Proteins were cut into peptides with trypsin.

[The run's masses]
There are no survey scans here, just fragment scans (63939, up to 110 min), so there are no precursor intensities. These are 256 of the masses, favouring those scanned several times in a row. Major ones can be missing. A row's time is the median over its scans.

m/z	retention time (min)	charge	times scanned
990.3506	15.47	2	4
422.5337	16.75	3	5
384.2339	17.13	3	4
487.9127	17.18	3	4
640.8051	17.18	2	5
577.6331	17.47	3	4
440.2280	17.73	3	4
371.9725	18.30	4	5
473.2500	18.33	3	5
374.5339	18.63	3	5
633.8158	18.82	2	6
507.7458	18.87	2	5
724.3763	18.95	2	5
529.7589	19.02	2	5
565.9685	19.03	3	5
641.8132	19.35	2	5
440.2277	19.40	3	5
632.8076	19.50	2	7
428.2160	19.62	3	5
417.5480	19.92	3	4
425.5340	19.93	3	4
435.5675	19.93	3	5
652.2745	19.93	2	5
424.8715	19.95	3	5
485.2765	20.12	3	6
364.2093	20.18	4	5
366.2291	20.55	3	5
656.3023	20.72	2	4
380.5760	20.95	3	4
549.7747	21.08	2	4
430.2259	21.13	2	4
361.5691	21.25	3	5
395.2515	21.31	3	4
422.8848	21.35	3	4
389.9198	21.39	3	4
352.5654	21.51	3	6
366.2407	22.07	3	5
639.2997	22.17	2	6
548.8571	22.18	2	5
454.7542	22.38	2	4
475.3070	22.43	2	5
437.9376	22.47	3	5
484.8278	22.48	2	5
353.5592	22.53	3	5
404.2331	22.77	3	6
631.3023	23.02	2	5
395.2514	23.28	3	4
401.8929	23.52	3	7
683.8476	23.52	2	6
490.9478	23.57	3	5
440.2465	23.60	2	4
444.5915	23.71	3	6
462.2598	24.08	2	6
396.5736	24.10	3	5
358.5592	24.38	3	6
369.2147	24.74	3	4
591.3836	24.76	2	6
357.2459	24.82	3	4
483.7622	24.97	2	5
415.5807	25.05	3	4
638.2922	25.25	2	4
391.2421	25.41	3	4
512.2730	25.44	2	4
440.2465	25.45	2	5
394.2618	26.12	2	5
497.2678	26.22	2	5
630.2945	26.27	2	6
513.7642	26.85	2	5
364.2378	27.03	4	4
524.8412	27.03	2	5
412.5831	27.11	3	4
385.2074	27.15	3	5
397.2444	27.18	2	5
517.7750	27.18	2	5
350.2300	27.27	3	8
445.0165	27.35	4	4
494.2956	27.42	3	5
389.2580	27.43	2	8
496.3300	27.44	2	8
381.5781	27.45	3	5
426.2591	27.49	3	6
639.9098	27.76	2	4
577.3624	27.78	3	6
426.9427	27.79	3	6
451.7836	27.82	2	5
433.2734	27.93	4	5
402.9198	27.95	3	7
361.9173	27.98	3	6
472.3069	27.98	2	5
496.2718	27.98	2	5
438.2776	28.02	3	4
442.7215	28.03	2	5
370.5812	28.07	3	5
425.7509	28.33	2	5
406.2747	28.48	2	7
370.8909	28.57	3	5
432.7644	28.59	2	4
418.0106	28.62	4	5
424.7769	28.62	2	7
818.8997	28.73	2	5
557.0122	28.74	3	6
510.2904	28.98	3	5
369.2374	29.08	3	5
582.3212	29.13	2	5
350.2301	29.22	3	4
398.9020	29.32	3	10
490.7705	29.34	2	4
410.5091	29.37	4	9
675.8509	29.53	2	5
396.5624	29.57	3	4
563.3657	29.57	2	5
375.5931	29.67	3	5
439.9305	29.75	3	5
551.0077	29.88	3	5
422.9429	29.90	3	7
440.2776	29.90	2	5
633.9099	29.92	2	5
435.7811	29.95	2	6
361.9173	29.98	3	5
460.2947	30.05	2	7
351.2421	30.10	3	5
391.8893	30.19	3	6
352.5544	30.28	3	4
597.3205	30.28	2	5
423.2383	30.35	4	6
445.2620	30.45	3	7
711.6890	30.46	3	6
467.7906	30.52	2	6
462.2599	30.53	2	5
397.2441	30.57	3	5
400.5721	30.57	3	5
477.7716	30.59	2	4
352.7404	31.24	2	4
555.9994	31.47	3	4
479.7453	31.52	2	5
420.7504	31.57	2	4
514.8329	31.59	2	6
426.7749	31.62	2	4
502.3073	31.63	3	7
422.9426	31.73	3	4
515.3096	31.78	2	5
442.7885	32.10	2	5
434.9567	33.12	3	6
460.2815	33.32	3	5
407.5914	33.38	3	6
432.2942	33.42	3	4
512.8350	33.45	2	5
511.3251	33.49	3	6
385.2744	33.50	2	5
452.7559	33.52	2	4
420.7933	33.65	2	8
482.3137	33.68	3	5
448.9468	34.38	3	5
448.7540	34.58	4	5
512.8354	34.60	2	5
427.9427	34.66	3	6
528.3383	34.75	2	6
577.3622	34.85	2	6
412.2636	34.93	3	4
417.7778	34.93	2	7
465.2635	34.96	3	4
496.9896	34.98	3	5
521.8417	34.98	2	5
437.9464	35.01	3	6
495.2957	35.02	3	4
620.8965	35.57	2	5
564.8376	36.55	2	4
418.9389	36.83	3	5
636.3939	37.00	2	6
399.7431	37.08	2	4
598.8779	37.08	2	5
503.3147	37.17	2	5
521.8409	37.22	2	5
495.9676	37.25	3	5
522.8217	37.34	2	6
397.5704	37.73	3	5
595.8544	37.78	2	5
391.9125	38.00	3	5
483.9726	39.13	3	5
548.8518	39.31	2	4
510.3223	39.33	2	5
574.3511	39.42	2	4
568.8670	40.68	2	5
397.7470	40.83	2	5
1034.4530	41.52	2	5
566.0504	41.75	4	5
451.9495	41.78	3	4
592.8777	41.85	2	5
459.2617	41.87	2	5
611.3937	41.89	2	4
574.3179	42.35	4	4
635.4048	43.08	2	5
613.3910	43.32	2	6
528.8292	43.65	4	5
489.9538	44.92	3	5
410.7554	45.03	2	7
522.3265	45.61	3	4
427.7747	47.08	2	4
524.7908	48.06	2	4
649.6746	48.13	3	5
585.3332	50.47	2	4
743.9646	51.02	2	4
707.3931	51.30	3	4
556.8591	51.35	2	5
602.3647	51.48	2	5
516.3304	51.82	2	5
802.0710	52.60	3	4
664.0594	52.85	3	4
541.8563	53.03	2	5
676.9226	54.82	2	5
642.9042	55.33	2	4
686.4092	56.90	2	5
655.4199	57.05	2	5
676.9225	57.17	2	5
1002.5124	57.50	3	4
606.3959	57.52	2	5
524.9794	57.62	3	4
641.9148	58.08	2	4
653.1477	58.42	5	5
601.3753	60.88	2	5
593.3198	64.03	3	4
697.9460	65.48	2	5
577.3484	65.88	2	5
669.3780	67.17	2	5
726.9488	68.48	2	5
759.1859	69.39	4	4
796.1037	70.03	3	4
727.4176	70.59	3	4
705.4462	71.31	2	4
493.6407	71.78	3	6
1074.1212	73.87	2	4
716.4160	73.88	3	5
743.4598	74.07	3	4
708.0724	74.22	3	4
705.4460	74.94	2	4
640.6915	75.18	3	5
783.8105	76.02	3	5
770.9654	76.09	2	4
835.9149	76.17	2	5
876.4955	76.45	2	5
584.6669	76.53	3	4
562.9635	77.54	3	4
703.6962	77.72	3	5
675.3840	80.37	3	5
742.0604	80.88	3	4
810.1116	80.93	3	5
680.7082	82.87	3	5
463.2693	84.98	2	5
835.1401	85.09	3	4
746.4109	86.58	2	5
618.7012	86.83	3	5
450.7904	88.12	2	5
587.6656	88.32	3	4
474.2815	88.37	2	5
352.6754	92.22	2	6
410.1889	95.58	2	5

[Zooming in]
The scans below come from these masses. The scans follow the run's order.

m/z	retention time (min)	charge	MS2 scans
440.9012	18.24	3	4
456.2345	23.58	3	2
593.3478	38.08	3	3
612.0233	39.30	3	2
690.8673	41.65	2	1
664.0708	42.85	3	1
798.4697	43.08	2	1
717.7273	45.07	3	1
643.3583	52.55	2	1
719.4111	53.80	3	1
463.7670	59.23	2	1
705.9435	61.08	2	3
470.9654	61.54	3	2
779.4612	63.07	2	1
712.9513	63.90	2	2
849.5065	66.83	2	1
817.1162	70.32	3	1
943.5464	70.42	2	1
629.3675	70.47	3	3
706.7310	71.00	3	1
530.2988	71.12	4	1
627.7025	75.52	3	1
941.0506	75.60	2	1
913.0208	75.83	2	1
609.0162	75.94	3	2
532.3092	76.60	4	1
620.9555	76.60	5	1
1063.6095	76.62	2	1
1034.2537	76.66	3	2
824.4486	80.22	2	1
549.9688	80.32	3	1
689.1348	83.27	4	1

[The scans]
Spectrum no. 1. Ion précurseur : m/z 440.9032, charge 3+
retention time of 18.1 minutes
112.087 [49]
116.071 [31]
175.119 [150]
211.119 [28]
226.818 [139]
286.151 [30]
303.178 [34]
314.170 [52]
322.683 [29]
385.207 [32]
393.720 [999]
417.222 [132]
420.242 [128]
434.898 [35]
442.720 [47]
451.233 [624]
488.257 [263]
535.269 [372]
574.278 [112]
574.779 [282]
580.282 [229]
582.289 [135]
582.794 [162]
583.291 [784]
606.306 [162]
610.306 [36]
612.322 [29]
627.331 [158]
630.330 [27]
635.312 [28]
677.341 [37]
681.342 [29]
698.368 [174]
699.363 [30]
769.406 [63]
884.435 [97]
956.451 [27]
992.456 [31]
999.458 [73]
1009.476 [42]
Best hit: [+304.2071]-DDAARANQR
Reliability: high
Peak annotations: 393.720 y7++, 451.233 y8++, 535.269 b2, 488.257 y4, 698.368 y6-NH3, 606.306 b3, 627.331 y5-NH3, 175.119 y1, 417.222 y3, 420.242 b1, 884.435 y8-NH3, 769.406 y7-NH3, 314.170 y5-NH3++, 112.087 R-NH3 immonium, 442.720 y8-NH3++, 677.341 b4, 434.898 prec-H2O+++, 303.178 y2, 385.207 y7-NH3++, 286.151 y2-NH3, 322.683 y5++

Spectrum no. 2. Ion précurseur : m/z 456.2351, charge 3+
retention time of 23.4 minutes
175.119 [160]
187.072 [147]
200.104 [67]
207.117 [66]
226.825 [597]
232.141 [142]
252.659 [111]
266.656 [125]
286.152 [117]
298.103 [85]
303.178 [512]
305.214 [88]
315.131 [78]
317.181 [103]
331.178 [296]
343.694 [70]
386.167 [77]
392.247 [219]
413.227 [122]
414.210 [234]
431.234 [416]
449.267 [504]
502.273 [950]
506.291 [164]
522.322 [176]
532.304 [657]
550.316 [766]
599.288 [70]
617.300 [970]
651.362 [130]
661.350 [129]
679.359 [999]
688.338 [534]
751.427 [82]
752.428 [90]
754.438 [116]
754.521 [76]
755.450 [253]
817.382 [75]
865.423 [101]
Best hit: [+304.2071]-SGTEADAQAGR
Reliability: high
Peak annotations: 679.359 b4, 617.300 y6, 502.273 y5, 550.316 b3, 532.304 b3-H2O, 688.338 y7, 303.178 y3, 449.267 b2, 431.234 y4, 414.210 y4-NH3, 392.247 b1, 522.322 a3, 175.119 y1, 187.072 internal AD, 232.141 y2, 651.362 a4, 661.350 b4-H2O, 413.227 y4-H2O, 286.152 y3-NH3, 865.423 b6, 305.214 cleaved tag, 315.131 internal DAQ, 386.167 internal ADAQ, 817.382 y8, 599.288 y6-H2O, 200.104 internal AQ

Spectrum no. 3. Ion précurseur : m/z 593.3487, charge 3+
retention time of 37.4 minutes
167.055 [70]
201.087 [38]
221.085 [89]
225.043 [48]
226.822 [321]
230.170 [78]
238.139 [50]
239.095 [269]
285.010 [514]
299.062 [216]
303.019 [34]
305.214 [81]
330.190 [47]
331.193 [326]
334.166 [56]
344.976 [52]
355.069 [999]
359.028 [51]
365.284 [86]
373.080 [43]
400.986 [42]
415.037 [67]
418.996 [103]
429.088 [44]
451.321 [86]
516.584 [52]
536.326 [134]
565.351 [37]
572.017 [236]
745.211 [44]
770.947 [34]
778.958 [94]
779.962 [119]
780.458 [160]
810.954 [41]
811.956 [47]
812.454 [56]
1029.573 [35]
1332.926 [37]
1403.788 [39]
Best hit: not identified

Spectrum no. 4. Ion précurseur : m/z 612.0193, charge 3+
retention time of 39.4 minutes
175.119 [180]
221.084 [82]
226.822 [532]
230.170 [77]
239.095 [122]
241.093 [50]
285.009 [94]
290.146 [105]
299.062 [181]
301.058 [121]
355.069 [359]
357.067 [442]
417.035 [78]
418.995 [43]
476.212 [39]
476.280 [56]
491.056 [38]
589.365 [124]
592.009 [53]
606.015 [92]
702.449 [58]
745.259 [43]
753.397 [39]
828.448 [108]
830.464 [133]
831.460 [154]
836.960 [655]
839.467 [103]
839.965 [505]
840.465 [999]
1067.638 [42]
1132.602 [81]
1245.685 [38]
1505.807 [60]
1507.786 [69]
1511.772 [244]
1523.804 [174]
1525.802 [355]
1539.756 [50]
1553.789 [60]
Best hit: [+304.2071]-GNLISHK[+304.2071]GEDR
Reliability: fairly high
Peak annotations: 175.119 y1, 830.464 b10++, 589.365 b3, 290.146 y2, 606.015 prec-H2O+++, 1132.602 y7, 702.449 b4, 476.280 b2, 476.212 y4, 1245.685 y8

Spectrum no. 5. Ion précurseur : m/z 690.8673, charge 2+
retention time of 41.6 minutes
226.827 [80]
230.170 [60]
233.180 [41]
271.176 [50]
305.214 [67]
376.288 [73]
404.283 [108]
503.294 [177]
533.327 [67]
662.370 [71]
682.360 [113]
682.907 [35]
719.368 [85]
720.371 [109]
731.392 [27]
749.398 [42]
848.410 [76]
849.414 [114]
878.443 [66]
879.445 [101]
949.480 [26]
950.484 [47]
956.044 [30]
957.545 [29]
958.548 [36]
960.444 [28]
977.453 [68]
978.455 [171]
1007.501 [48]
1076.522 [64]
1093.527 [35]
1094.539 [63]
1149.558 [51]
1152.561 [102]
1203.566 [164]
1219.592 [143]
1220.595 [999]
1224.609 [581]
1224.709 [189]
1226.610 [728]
Best hit: [+304.2071]-VEESEAGSLR
Reliability: high
Peak annotations: 503.294 y5, 682.360 prec-NH3++, 404.283 b1, 719.368 y7, 848.410 y8, 376.288 a1, 662.370 b3, 977.453 y9, 305.214 cleaved tag, 533.327 b2, 878.443 b5, 271.176 y2-NH3, 749.398 b4, 1093.527 b8, 731.392 b4-H2O, 949.480 b6

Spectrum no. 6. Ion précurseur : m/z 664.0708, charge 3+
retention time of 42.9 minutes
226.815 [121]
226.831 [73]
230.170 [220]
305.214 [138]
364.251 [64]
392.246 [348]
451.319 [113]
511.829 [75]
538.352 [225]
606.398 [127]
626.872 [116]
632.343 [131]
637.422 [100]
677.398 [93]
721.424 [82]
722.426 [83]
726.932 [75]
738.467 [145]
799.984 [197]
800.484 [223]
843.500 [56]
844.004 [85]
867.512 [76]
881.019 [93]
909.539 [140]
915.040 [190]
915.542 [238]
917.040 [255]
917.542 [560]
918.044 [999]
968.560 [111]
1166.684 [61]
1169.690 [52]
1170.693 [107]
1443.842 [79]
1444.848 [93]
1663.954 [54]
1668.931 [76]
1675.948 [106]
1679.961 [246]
Best hit: [+304.2071]-SPTK[+304.2071]TETVSK[+304.2071]
Reliability: high
Peak annotations: 392.246 b1, 538.352 y2, 800.484 y9++ 13C, 799.984 y9++, 738.467 y4, 305.214 cleaved tag, 626.872 b6++, 451.319 y1, 968.560 y6, 637.422 y3, 677.398 b7++, 867.512 y5, 726.932 b8++, 511.829 b4++, 364.251 a1

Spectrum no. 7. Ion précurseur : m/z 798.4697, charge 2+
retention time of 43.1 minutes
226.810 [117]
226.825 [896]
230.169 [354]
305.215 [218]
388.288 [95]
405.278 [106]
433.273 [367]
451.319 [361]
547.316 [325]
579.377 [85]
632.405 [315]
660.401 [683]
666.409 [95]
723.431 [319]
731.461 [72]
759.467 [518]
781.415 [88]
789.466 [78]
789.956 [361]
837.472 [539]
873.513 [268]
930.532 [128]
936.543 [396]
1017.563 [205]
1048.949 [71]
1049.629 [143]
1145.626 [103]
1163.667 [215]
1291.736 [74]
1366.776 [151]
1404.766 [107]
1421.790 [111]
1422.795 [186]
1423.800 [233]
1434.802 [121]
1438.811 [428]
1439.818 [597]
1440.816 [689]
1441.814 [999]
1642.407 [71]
Best hit: [+304.2071]-QNIVNGSQK[+304.2071]
Reliability: high
Peak annotations: 660.401 b3, 837.472 y5, 759.467 b4, 936.543 y6, 433.273 b1, 451.319 y1, 789.956 prec-NH3++, 547.316 b2, 723.431 y4, 632.405 a3, 873.513 b5, 305.215 cleaved tag, 1163.667 y8, 1017.563 b7, 1049.629 y7, 930.532 b6, 405.278 a1, 1145.626 b8, 666.409 y3, 579.377 y2, 789.466 prec-H2O++

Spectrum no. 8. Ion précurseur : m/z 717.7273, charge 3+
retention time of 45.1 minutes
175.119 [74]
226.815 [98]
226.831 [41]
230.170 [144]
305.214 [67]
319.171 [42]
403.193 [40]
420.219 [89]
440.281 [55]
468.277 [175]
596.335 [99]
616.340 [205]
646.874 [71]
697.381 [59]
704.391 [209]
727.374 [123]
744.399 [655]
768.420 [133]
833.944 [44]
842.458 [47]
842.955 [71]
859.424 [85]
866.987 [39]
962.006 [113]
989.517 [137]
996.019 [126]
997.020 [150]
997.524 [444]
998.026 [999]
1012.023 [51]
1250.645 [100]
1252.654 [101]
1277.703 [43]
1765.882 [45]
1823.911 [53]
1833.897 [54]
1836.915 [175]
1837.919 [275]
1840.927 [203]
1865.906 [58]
Best hit: [+304.2071]-YQTYK[+304.2071]DQPVTGSR
Reliability: high
Peak annotations: 744.399 y7, 704.391 b6++, 616.340 y6, 468.277 b1, 768.420 b7++, 727.374 y7-NH3, 596.335 b2, 420.219 y4, 859.424 y8, 175.119 y1, 842.955 y12++ 13C, 646.874 b5++, 305.214 cleaved tag, 697.381 b3, 440.281 a1, 842.458 y12++, 833.944 y12-NH3++, 319.171 y3, 403.193 y4-NH3

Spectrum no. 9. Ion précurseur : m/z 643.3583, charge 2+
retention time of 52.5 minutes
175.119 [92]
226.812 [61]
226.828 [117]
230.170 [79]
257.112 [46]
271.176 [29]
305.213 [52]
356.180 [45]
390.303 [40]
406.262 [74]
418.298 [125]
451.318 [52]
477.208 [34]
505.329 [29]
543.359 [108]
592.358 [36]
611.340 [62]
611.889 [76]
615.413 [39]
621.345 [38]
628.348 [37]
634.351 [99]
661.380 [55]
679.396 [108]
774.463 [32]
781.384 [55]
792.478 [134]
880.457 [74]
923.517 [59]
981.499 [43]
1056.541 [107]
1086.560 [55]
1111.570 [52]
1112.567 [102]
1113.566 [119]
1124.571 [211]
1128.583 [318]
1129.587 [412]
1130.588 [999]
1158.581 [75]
Best hit: [+304.2071]-TVSSIMTSR
Reliability: high
Peak annotations: 792.478 b5, 679.396 b4, 634.351 prec-H2O++, 175.119 y1, 880.457 y8, 406.262 b1, 923.517 b6, 781.384 y7, 661.380 b4-H2O, 305.213 cleaved tag, 592.358 b3, 477.208 y4-NH3, 774.463 b5-H2O, 505.329 b2

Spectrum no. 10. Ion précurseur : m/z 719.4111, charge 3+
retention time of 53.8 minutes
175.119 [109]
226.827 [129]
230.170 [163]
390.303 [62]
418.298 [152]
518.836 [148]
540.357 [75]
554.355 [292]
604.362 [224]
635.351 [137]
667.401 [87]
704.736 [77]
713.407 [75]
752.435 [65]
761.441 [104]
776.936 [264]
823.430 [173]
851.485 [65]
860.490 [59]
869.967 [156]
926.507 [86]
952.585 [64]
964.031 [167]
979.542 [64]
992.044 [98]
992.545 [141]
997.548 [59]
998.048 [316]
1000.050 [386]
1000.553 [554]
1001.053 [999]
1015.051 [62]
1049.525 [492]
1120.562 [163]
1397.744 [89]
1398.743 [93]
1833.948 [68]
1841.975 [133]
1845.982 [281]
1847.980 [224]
Best hit: [+304.2071]-LADK[+304.2071]APESTPTVYR
Reliability: high
Peak annotations: 1049.525 y9, 554.355 b5++, 776.936 y11++, 604.362 b3, 823.430 y7, 1120.562 y10, 869.967 y13++, 418.298 b1, 518.836 b4++, 635.351 y5, 175.119 y1, 761.441 b9++, 667.401 b7++, 713.407 prec-H2O+++, 752.435 b9-H2O++, 851.485 b11-H2O++, 390.303 a1, 860.490 b11++

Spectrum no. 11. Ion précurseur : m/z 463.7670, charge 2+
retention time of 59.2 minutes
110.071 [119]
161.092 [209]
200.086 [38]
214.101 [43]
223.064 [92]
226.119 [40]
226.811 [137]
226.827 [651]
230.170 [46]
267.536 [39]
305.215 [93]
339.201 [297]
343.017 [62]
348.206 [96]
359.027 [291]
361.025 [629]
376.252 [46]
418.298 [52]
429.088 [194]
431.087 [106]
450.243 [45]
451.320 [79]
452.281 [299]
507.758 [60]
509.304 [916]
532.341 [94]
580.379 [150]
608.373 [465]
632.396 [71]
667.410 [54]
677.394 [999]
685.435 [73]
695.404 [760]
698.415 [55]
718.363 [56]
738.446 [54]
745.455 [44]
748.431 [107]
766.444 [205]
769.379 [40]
Best hit: unassigned

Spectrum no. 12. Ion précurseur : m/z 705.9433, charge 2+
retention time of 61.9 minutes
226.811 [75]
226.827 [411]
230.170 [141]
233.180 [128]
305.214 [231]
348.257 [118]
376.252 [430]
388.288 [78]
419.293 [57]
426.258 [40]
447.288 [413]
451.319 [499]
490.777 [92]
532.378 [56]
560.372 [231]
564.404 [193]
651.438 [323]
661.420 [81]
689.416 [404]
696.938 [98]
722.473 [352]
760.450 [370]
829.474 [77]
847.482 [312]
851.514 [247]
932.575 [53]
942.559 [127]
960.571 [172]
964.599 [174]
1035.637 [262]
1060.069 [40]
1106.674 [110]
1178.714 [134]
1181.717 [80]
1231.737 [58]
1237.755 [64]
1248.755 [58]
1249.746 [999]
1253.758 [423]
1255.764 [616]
Best hit: [+304.2071]-AALEASLK[+304.2071]
Reliability: high
Peak annotations: 451.319 y1, 376.252 b1, 447.288 b2, 689.416 b4, 760.450 b5, 722.473 y4, 651.438 y3, 847.482 b6, 1035.637 y7, 851.514 y5, 560.372 b3, 305.214 cleaved tag, 564.404 y2, 964.599 y6, 960.571 b7, 942.559 b7-H2O, 348.257 a1, 696.938 prec-H2O++, 661.420 a4, 829.474 b6-H2O, 419.293 a2, 532.378 a3, 932.575 a7, 426.258 y5++

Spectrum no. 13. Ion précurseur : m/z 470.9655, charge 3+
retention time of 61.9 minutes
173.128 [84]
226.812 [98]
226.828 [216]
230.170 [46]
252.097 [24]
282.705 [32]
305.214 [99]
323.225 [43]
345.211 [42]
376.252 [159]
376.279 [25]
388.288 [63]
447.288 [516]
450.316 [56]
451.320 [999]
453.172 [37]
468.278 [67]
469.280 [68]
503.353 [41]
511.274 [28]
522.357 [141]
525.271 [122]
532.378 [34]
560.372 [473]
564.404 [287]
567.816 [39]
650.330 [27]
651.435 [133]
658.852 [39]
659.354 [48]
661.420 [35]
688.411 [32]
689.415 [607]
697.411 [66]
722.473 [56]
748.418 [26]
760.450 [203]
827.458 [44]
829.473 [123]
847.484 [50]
The same neutral mass as scan 12, in a different charge state and at about the same time. Recurring here: scan 12's b3, b4, b5, b6, y1, y2, y3 and y4.
Best hit: [+304.2071]-AALEASLK[+304.2071]
Reliability: high
Peak annotations: 451.320 y1, 689.415 b4, 447.288 b2, 560.372 b3, 564.404 y2, 760.450 b5, 376.252 b1, 651.435 y3, 829.473 b6-H2O, 305.214 cleaved tag, 722.473 y4, 847.484 b6, 661.420 a4, 532.378 a3, 282.705 y2++

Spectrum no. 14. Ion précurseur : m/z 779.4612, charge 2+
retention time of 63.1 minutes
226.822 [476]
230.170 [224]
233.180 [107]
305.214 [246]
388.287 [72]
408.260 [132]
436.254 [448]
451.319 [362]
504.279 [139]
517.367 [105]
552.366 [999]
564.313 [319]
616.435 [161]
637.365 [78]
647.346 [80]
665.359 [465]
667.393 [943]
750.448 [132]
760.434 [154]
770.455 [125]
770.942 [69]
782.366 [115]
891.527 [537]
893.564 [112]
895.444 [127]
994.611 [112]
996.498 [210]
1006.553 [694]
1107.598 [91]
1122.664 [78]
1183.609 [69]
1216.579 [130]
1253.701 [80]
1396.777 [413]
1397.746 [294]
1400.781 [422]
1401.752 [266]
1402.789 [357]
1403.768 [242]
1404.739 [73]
Best hit: [+304.2071]-MQTIIN[+0.9840]TK[+304.2071]
Reliability: high
Peak annotations: 552.366 y2, 667.393 y3, 1006.553 b6, 891.527 b5, 665.359 b3, 436.254 b1, 451.319 y1, 564.313 b2, 305.214 cleaved tag, 760.434 b4-H2O, 408.260 a1, 770.455 prec-H2O++, 893.564 y5, 994.611 y6, 1107.598 b7, 647.346 b3-H2O, 637.365 a3, 1122.664 y7, 770.942 prec-NH3++

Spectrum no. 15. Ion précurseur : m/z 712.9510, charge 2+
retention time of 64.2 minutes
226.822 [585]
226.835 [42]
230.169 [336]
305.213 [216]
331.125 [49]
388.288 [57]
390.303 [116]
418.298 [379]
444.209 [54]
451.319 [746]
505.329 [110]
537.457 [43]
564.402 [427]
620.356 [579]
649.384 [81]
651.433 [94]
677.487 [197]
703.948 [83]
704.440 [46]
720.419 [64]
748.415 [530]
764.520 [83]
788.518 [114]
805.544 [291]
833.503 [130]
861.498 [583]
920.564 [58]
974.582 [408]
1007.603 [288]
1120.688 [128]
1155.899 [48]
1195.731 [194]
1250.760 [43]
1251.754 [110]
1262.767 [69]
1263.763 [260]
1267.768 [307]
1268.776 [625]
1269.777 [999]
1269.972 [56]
Best hit: [+304.2071]-LSDQIIK[+304.2071]
Reliability: high
Peak annotations: 451.319 y1, 861.498 b5, 620.356 b3, 748.415 b4, 564.402 y2, 974.582 b6, 418.298 b1, 805.544 y4, 1007.603 y6, 305.213 cleaved tag, 677.487 y3, 833.503 a5, 390.303 a1, 788.518 y4-NH3, 505.329 b2, 703.948 prec-H2O++, 720.419 a4, 920.564 y5, 444.209 internal SDQI, 331.125 internal SDQ, 704.440 prec-NH3++

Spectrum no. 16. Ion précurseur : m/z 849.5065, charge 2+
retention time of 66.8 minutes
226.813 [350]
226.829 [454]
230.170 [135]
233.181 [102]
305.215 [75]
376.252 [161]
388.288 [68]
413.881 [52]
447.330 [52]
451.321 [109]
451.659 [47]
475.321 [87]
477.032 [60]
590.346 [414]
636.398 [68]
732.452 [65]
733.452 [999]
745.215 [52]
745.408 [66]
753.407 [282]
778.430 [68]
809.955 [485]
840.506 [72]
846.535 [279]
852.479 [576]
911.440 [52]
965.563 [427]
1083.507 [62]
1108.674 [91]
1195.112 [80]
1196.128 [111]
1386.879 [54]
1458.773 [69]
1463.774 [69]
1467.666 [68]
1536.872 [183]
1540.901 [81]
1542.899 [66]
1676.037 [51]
Best hit: [+304.2071]-AVDYVLPGQK[+304.2071]
Reliability: high
Peak annotations: 733.452 y4, 852.479 b5, 965.563 b6, 590.346 b3, 753.407 b4, 846.535 y5, 376.252 b1, 451.321 y1, 1108.674 y7, 475.321 b2, 305.215 cleaved tag, 840.506 prec-H2O++, 636.398 y3, 447.330 a2

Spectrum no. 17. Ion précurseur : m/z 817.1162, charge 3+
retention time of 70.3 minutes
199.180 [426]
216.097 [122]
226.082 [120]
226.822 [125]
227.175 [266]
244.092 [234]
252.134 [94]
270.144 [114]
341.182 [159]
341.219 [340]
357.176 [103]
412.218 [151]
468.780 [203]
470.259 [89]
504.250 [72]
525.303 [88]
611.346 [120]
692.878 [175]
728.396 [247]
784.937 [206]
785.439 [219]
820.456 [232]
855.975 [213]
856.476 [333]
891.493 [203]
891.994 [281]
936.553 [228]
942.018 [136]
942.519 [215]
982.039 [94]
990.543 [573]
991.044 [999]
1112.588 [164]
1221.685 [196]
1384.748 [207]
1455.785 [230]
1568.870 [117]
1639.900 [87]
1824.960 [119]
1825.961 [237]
Best hit: IINEPTAAALAYGLDK[+304.2071]GTGNR
Reliability: high
Peak annotations: 991.044 y17++ 13C, 990.543 y17++, 199.180 a2, 341.219 b3, 856.476 y14++ 13C, 891.994 y15++ 13C, 227.175 b2, 728.396 y11++, 244.092 internal NE, 820.456 y13++, 1455.785 y11, 936.553 y6, 785.439 y12++ 13C, 942.519 y16++ 13C, 855.975 y14++, 1384.748 y10, 784.937 y12++, 891.493 y15++, 468.780 y6++, 1221.685 y9, 692.878 y10++, 341.182 internal PTAA, 412.218 internal PTAAA, 942.018 y16++, 216.097 internal GTG, 226.082 internal NE-H2O, 611.346 y9++, 1568.870 y12, 270.144 internal PTA, 357.176 internal INE, 252.134 internal PTA-H2O, 982.039 y17-NH3++, 470.259 b4, 525.303 internal PTAAAL, 1639.900 y13, 504.250 y5

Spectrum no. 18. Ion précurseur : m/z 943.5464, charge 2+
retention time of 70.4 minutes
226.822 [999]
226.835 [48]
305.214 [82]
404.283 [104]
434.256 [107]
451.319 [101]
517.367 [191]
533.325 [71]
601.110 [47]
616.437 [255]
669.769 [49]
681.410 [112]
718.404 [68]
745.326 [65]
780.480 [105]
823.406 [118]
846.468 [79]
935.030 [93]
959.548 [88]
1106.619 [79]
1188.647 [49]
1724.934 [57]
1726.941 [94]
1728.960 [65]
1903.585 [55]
Best hit: [+304.2071]-EVANQLFVTEK[+304.2071]
Reliability: high
Peak annotations: 681.410 y3, 434.256 b1, 780.480 y4, 451.319 y1, 935.030 prec-NH3++, 959.548 b6, 305.214 cleaved tag, 1106.619 b7, 846.468 b5, 533.325 b2, 718.404 b4, 1188.647 b8-NH3

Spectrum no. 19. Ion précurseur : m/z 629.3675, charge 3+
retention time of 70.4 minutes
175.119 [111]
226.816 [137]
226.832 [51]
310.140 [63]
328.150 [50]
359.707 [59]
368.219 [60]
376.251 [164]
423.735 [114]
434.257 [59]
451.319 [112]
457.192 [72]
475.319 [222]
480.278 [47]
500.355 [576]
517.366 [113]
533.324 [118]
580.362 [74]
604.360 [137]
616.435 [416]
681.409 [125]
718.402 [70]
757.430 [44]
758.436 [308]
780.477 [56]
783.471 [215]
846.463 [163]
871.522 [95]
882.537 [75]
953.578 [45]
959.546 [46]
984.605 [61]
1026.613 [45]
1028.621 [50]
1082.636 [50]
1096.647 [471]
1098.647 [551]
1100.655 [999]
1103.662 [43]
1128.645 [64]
The same neutral mass as scan 18, in a different charge state and at about the same time. Recurring here: that scan's b1, b2, b4, b5, b6, y1, y3 and y4.
Best hit: [+304.2071]-EVANQLFVTEK[+304.2071]
Reliability: high
Peak annotations: 846.463 b5, 604.360 b3, 681.409 y3, 533.324 b2, 451.319 y1, 580.362 y2, 718.402 b4, 434.257 b1, 780.477 y4, 959.546 b6

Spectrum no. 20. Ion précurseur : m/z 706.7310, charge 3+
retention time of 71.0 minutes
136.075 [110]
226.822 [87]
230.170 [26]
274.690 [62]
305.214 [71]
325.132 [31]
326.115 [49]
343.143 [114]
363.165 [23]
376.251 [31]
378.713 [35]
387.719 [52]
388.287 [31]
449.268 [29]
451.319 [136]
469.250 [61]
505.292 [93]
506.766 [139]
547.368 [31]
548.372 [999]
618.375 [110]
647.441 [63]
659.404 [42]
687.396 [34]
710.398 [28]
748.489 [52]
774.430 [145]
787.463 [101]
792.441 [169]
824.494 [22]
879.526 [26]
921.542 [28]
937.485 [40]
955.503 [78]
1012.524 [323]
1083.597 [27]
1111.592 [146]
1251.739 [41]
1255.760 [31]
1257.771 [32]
Best hit: [+304.2071]-AEISSYGVQMTVPK[+304.2071]
Reliability: high
Peak annotations: 548.372 y2, 1012.524 b7, 792.441 b5, 1111.592 b8, 774.430 b5-H2O, 451.319 y1, 618.375 b3, 136.075 Y immonium, 505.292 b2, 955.503 b6, 305.214 cleaved tag, 647.441 y3, 274.690 y2++, 748.489 y4, 937.485 b6-H2O, 687.396 b4-H2O, 376.251 b1, 1083.597 a8, 879.526 y5

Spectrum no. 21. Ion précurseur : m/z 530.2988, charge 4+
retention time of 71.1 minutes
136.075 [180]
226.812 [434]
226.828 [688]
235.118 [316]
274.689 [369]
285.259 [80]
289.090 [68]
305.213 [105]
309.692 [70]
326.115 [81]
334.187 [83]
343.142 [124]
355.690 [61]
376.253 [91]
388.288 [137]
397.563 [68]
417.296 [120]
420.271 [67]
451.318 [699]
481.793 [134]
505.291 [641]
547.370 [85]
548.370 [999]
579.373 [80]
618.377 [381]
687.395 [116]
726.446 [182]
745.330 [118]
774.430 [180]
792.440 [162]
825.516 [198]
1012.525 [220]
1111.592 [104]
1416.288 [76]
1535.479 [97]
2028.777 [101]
Same neutral mass as scan 20, in a different charge state and at about the same time. Shared peaks include scan 20's b2, b3, b5, b7, b8, y1, y2 and y2++.
Best hit: [+304.2071]-AEISSYGVQMTVPK[+304.2071]
Reliability: high
Peak annotations: 548.370 y2, 451.318 y1, 505.291 b2, 618.377 b3, 274.689 y2++, 1012.525 b7, 136.075 Y immonium, 774.430 b5-H2O, 792.440 b5, 687.395 b4-H2O, 305.213 cleaved tag, 1111.592 b8, 376.253 b1

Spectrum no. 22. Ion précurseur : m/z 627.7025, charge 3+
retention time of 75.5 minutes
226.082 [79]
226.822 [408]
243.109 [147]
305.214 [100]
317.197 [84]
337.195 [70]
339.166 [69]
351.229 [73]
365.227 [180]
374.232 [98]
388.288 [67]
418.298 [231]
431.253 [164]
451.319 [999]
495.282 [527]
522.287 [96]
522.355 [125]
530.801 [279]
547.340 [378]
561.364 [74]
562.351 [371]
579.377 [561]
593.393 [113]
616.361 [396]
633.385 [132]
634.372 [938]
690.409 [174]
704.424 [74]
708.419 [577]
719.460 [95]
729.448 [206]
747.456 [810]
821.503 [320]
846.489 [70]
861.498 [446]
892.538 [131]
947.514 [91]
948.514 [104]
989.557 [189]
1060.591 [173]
Best hit: [+304.2071]-LESLNQALEQK[+304.2071]
Reliability: high
Peak annotations: 451.319 y1, 634.372 b3, 747.456 b4, 708.419 y3, 579.377 y2, 861.498 b5, 616.361 b3-H2O, 547.340 b2, 562.351 y2-NH3, 821.503 y4, 418.298 b1, 729.448 b4-H2O, 989.557 b6, 690.409 y3-H2O, 1060.591 b7, 243.109 internal NQ, 892.538 y5, 305.214 cleaved tag, 719.460 a4, 561.364 y2-H2O

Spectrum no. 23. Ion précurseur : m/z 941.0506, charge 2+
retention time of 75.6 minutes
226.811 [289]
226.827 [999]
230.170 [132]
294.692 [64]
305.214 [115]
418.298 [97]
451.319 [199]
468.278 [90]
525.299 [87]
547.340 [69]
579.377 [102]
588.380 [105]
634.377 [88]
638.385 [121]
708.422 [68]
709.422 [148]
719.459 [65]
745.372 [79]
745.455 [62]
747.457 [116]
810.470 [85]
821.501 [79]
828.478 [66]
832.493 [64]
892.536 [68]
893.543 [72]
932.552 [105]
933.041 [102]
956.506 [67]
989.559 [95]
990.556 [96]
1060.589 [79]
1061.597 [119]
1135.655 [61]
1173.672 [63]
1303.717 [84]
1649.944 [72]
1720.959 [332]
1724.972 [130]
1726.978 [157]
The same neutral mass as scan 22, at another charge and at about the same time. Shared peaks include scan 22's b4, b6, b7, y1, y2, y3, y4 and y5.
Best hit: [+304.2071]-LESLNQALEQK[+304.2071]
Reliability: high
Peak annotations: 451.319 y1, 747.457 b4, 305.214 cleaved tag, 579.377 y2, 418.298 b1, 990.556 b6 13C, 989.559 b6, 634.377 b3, 1060.589 b7, 821.501 y4, 893.543 y5 13C, 547.340 b2, 708.422 y3, 892.536 y5, 719.459 a4, 1173.672 b8

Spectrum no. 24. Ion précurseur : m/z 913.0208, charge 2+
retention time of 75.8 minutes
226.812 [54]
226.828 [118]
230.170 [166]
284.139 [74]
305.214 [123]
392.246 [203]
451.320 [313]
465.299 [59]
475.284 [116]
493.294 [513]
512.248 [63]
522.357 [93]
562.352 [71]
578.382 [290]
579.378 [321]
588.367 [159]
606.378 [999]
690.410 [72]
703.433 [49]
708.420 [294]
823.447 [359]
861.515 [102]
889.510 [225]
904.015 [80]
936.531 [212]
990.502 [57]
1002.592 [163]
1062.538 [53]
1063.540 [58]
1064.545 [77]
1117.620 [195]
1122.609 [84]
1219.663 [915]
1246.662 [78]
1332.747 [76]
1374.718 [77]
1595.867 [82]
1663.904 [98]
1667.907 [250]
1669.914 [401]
Best hit: [+304.2071]-STLPWIDEGAK[+304.2071]
Reliability: high
Peak annotations: 606.378 b3, 1219.663 y8, 493.294 b2, 823.447 y5, 579.378 y3, 451.320 y1, 708.420 y4, 578.382 a3, 889.510 b5, 936.531 y6, 392.246 b1, 1117.620 b7, 1002.592 b6, 588.367 b3-H2O, 305.214 cleaved tag, 475.284 b2-H2O, 861.515 a5, 522.357 y2, 1122.609 y7, 904.015 prec-H2O++, 1246.662 b8, 1374.718 b10, 1332.747 y9, 284.139 internal PW, 690.410 y4-H2O, 562.352 y3-NH3, 512.248 internal PWID, 465.299 a2, 703.433 b4

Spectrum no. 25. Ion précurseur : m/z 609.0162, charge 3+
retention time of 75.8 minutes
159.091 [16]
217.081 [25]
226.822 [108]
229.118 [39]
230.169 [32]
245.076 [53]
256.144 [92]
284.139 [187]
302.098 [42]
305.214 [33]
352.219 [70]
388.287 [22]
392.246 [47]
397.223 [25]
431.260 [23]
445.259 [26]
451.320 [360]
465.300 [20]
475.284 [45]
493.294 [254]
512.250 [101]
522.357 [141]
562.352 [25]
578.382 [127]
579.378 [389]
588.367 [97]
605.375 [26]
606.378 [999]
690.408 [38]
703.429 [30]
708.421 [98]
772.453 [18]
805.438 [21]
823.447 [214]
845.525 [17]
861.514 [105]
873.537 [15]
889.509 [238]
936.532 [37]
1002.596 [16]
Same neutral mass as scan 24, at another charge and at about the same time. Shared peaks include that scan's b5, b6, y1, y2, y3, y4, y5 and y6.
Best hit: [+304.2071]-STLPWIDEGAK[+304.2071]
Reliability: high
Peak annotations: 606.378 b3, 579.378 y3, 451.320 y1, 493.294 b2, 889.509 b5, 823.447 y5, 284.139 internal PW, 522.357 y2, 578.382 a3, 861.514 a5, 512.250 internal PWID, 708.421 y4, 588.367 b3-H2O, 256.144 internal PW-CO, 245.076 internal DE, 392.246 b1, 475.284 b2-H2O, 302.098 internal DEG, 229.118 internal ID, 690.408 y4-H2O, 936.532 y6, 305.214 cleaved tag, 703.429 b4, 397.223 internal LPW, 562.352 y3-NH3, 217.081 internal DE-CO, 805.438 y5-H2O, 465.300 a2, 159.091 W immonium, 1002.596 b6

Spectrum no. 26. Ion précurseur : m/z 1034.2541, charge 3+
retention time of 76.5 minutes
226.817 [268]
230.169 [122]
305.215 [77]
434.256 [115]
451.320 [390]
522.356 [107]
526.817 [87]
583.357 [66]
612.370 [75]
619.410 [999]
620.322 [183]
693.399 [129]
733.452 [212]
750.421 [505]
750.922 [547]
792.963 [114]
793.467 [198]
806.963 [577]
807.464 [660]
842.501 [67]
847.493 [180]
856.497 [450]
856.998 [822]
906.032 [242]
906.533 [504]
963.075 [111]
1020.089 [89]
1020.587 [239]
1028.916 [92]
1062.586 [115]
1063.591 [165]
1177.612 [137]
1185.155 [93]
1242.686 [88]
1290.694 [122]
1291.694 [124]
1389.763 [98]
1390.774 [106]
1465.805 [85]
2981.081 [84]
Best hit: [+304.2071]-EADK[+304.2071]LGYNLVVLDSQNNPAK[+304.2071]
Reliability: high
Peak annotations: 619.410 y3, 856.998 b10++ 13C, 807.464 b9++ 13C, 806.963 b9++, 750.922 b8++ 13C, 750.421 b8++, 906.533 b11++ 13C, 856.497 b10++, 451.320 y1, 906.032 b11++, 733.452 y4, 620.322 b3, 847.493 y5, 1177.612 y8, 693.399 b7++, 1291.694 y9 13C, 1290.694 y9, 434.256 b1, 1062.586 y7, 522.356 y2, 1390.774 y10 13C, 1389.763 y10, 1020.089 b13++, 526.817 b4++, 305.215 cleaved tag, 583.357 b5++

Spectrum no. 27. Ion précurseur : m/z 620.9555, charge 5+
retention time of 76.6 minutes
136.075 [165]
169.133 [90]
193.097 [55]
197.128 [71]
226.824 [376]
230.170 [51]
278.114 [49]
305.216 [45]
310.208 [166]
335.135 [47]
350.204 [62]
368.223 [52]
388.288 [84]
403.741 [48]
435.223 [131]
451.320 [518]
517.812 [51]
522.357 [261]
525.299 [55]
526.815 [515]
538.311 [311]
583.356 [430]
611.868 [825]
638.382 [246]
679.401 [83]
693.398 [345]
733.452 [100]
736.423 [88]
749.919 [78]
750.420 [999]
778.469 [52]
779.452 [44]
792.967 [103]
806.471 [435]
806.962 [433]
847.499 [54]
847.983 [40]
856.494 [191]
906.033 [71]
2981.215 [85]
The same neutral mass as scan 26, at another charge and at about the same time. Shared peaks include that scan's b8++, b9++, b10++, b11++, y1, y2, y4 and y5.
Best hit: [+304.2071]-EADK[+304.2071]LGYNLVVLDSQNNPAK[+304.2071]
Reliability: high
Peak annotations: 750.420 b8++, 611.868 b6++, 451.320 y1, 526.815 b4++, 806.962 b9++, 583.356 b5++, 693.398 b7++, 522.357 y2, 856.494 b10++, 310.208 y3++, 136.075 Y immonium, 733.452 y4, 906.033 b11++, 847.499 y5, 517.812 b4-H2O++, 278.114 internal YN, 335.135 internal GYN, 305.216 cleaved tag, 847.983 b10-NH3++

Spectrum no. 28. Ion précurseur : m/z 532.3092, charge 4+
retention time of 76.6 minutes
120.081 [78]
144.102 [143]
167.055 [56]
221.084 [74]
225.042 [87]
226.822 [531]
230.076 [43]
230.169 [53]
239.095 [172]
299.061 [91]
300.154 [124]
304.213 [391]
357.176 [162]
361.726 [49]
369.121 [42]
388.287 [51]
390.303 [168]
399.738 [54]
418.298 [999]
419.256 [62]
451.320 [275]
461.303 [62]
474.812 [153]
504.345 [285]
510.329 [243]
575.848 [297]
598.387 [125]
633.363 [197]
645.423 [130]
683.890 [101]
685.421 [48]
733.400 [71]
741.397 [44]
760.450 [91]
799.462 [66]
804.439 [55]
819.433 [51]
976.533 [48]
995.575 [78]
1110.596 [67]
Best hit: [+304.2071]-LLNDTDMAIIDK[+304.2071]R
Reliability: high
Peak annotations: 418.298 b1, 304.213 y2++, 575.848 y7++, 510.329 y6++, 633.363 y8++, 390.303 a1, 474.812 y5++, 645.423 b3, 683.890 y9++, 760.450 b4, 361.726 y3++, 976.533 b6, 741.397 y10++, 230.076 internal ND

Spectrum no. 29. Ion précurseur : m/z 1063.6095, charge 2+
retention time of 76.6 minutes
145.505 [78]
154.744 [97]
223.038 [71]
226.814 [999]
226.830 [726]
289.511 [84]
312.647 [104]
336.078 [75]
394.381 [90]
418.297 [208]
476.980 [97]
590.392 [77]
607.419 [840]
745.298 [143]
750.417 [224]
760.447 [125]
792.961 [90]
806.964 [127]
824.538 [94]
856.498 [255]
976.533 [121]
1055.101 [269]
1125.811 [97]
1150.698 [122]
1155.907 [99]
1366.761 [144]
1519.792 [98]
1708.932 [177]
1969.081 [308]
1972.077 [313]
Same neutral mass as scan 28, at another charge and at about the same time. Shared peaks include that scan's b1, b4 and b6.
Best hit: [+304.2071]-LLNDTDMAIIDK[+304.2071]R
Reliability: fairly high
Peak annotations: 607.419 y2, 1055.101 prec-NH3++, 418.297 b1, 1708.932 y12, 1366.761 y9, 760.447 b4, 1150.698 y7, 976.533 b6, 1519.792 b11, 590.392 y2-NH3

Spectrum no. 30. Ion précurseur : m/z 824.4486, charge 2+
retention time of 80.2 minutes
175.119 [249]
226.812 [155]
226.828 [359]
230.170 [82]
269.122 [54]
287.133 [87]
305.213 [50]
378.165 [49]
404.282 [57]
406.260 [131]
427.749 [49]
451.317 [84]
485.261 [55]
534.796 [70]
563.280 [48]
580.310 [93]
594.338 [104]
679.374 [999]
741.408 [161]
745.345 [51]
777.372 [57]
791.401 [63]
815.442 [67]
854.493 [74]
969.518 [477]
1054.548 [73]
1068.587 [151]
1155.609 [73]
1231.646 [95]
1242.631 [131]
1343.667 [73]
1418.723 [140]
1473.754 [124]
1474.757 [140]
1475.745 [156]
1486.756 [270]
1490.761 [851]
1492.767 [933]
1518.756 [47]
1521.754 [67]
Best hit: [+304.2071]-TSTFLDVYIER
Reliability: high
Peak annotations: 679.374 y5, 969.518 b6, 175.119 y1, 741.408 b4, 1068.587 b7, 1242.631 y10, 406.260 b1, 594.338 b3, 1231.646 b8, 580.310 y4, 287.133 y2-NH3, 854.493 b5, 1054.548 y8, 1155.609 y9, 815.442 prec-H2O++, 777.372 y6-NH3, 305.213 cleaved tag, 378.165 internal DVY, 563.280 y4-NH3

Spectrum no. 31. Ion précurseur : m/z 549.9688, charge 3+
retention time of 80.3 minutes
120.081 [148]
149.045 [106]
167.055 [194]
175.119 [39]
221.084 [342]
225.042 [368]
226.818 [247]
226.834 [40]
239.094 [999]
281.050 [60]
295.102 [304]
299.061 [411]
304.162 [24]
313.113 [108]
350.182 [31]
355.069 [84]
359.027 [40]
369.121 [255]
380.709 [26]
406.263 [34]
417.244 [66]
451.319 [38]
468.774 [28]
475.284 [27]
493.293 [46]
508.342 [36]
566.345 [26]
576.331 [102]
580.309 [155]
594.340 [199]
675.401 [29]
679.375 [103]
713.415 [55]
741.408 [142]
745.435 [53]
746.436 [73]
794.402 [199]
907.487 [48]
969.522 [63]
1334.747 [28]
The same neutral mass as scan 30, at another charge and at about the same time. Shared peaks include scan 30's b1, b3, b4, b6, y1, y4 and y5.
Best hit: [+304.2071]-TSTFLDVYIER
Reliability: high
Peak annotations: 794.402 y6, 594.340 b3, 580.309 y4, 120.081 F immonium, 741.408 b4, 679.375 y5, 576.331 b3-H2O, 417.244 y3, 969.522 b6, 713.415 a4, 907.487 y7, 493.293 b2, 175.119 y1, 406.263 b1, 475.284 b2-H2O, 566.345 a3, 304.162 y2

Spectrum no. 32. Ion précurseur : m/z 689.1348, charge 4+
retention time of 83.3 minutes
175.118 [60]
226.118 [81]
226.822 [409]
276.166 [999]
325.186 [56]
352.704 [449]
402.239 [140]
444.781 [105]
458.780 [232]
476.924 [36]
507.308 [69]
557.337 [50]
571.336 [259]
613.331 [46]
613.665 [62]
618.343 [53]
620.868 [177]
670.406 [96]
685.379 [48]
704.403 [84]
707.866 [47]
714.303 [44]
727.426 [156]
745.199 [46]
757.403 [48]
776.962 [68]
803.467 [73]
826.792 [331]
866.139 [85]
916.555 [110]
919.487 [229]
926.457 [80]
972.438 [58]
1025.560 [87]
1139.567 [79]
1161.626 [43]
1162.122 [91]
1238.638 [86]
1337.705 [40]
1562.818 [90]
Best hit: [+304.2071]-RAGDVIPQVVNVVLSERPEDTR
Reliability: high
Peak annotations: 276.166 y2, 352.704 b4++, 826.792 b20+++, 571.336 b8++, 458.780 b6++, 919.487 y16++, 620.868 b9++, 727.426 b11++, 402.239 b5++, 916.555 b6, 670.406 b10++, 1025.560 y18++, 704.403 b4, 226.118 internal PQ, 803.467 b5, 507.308 b7++, 776.962 b12++, 613.665 y16+++ 13C, 175.118 y1, 972.438 y8-NH3, 325.186 internal PQV, 757.403 y13++, 707.866 y12++, 613.331 y16+++

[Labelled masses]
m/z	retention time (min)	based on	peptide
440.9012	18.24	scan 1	[+304.2071]-DDAARANQR
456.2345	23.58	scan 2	[+304.2071]-SGTEADAQAGR
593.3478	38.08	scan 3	no label
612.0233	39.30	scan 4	[+304.2071]-GNLISHK[+304.2071]GEDR
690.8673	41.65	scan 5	[+304.2071]-VEESEAGSLR
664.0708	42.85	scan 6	[+304.2071]-SPTK[+304.2071]TETVSK[+304.2071]
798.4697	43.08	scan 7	[+304.2071]-QNIVNGSQK[+304.2071]
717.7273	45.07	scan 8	[+304.2071]-YQTYK[+304.2071]DQPVTGSR
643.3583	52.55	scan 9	[+304.2071]-TVSSIMTSR
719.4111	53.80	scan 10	[+304.2071]-LADK[+304.2071]APESTPTVYR
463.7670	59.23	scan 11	no label
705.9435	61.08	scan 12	[+304.2071]-AALEASLK[+304.2071]
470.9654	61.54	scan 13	[+304.2071]-AALEASLK[+304.2071]
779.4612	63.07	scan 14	[+304.2071]-MQTIIN[+0.9840]TK[+304.2071]
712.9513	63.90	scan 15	[+304.2071]-LSDQIIK[+304.2071]
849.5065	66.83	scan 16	[+304.2071]-AVDYVLPGQK[+304.2071]
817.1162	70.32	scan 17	IINEPTAAALAYGLDK[+304.2071]GTGNR
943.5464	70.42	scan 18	[+304.2071]-EVANQLFVTEK[+304.2071]
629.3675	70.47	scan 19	[+304.2071]-EVANQLFVTEK[+304.2071]
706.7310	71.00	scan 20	[+304.2071]-AEISSYGVQMTVPK[+304.2071]
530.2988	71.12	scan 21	[+304.2071]-AEISSYGVQMTVPK[+304.2071]
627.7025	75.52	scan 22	[+304.2071]-LESLNQALEQK[+304.2071]
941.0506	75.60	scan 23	[+304.2071]-LESLNQALEQK[+304.2071]
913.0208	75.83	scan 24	[+304.2071]-STLPWIDEGAK[+304.2071]
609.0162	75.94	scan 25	[+304.2071]-STLPWIDEGAK[+304.2071]
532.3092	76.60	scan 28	[+304.2071]-LLNDTDMAIIDK[+304.2071]R
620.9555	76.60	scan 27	[+304.2071]-EADK[+304.2071]LGYNLVVLDSQNNPAK[+304.2071]
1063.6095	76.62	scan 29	[+304.2071]-LLNDTDMAIIDK[+304.2071]R
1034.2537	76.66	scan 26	[+304.2071]-EADK[+304.2071]LGYNLVVLDSQNNPAK[+304.2071]
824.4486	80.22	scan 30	[+304.2071]-TSTFLDVYIER
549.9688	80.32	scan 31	[+304.2071]-TSTFLDVYIER
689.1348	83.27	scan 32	[+304.2071]-RAGDVIPQVVNVVLSERPEDTR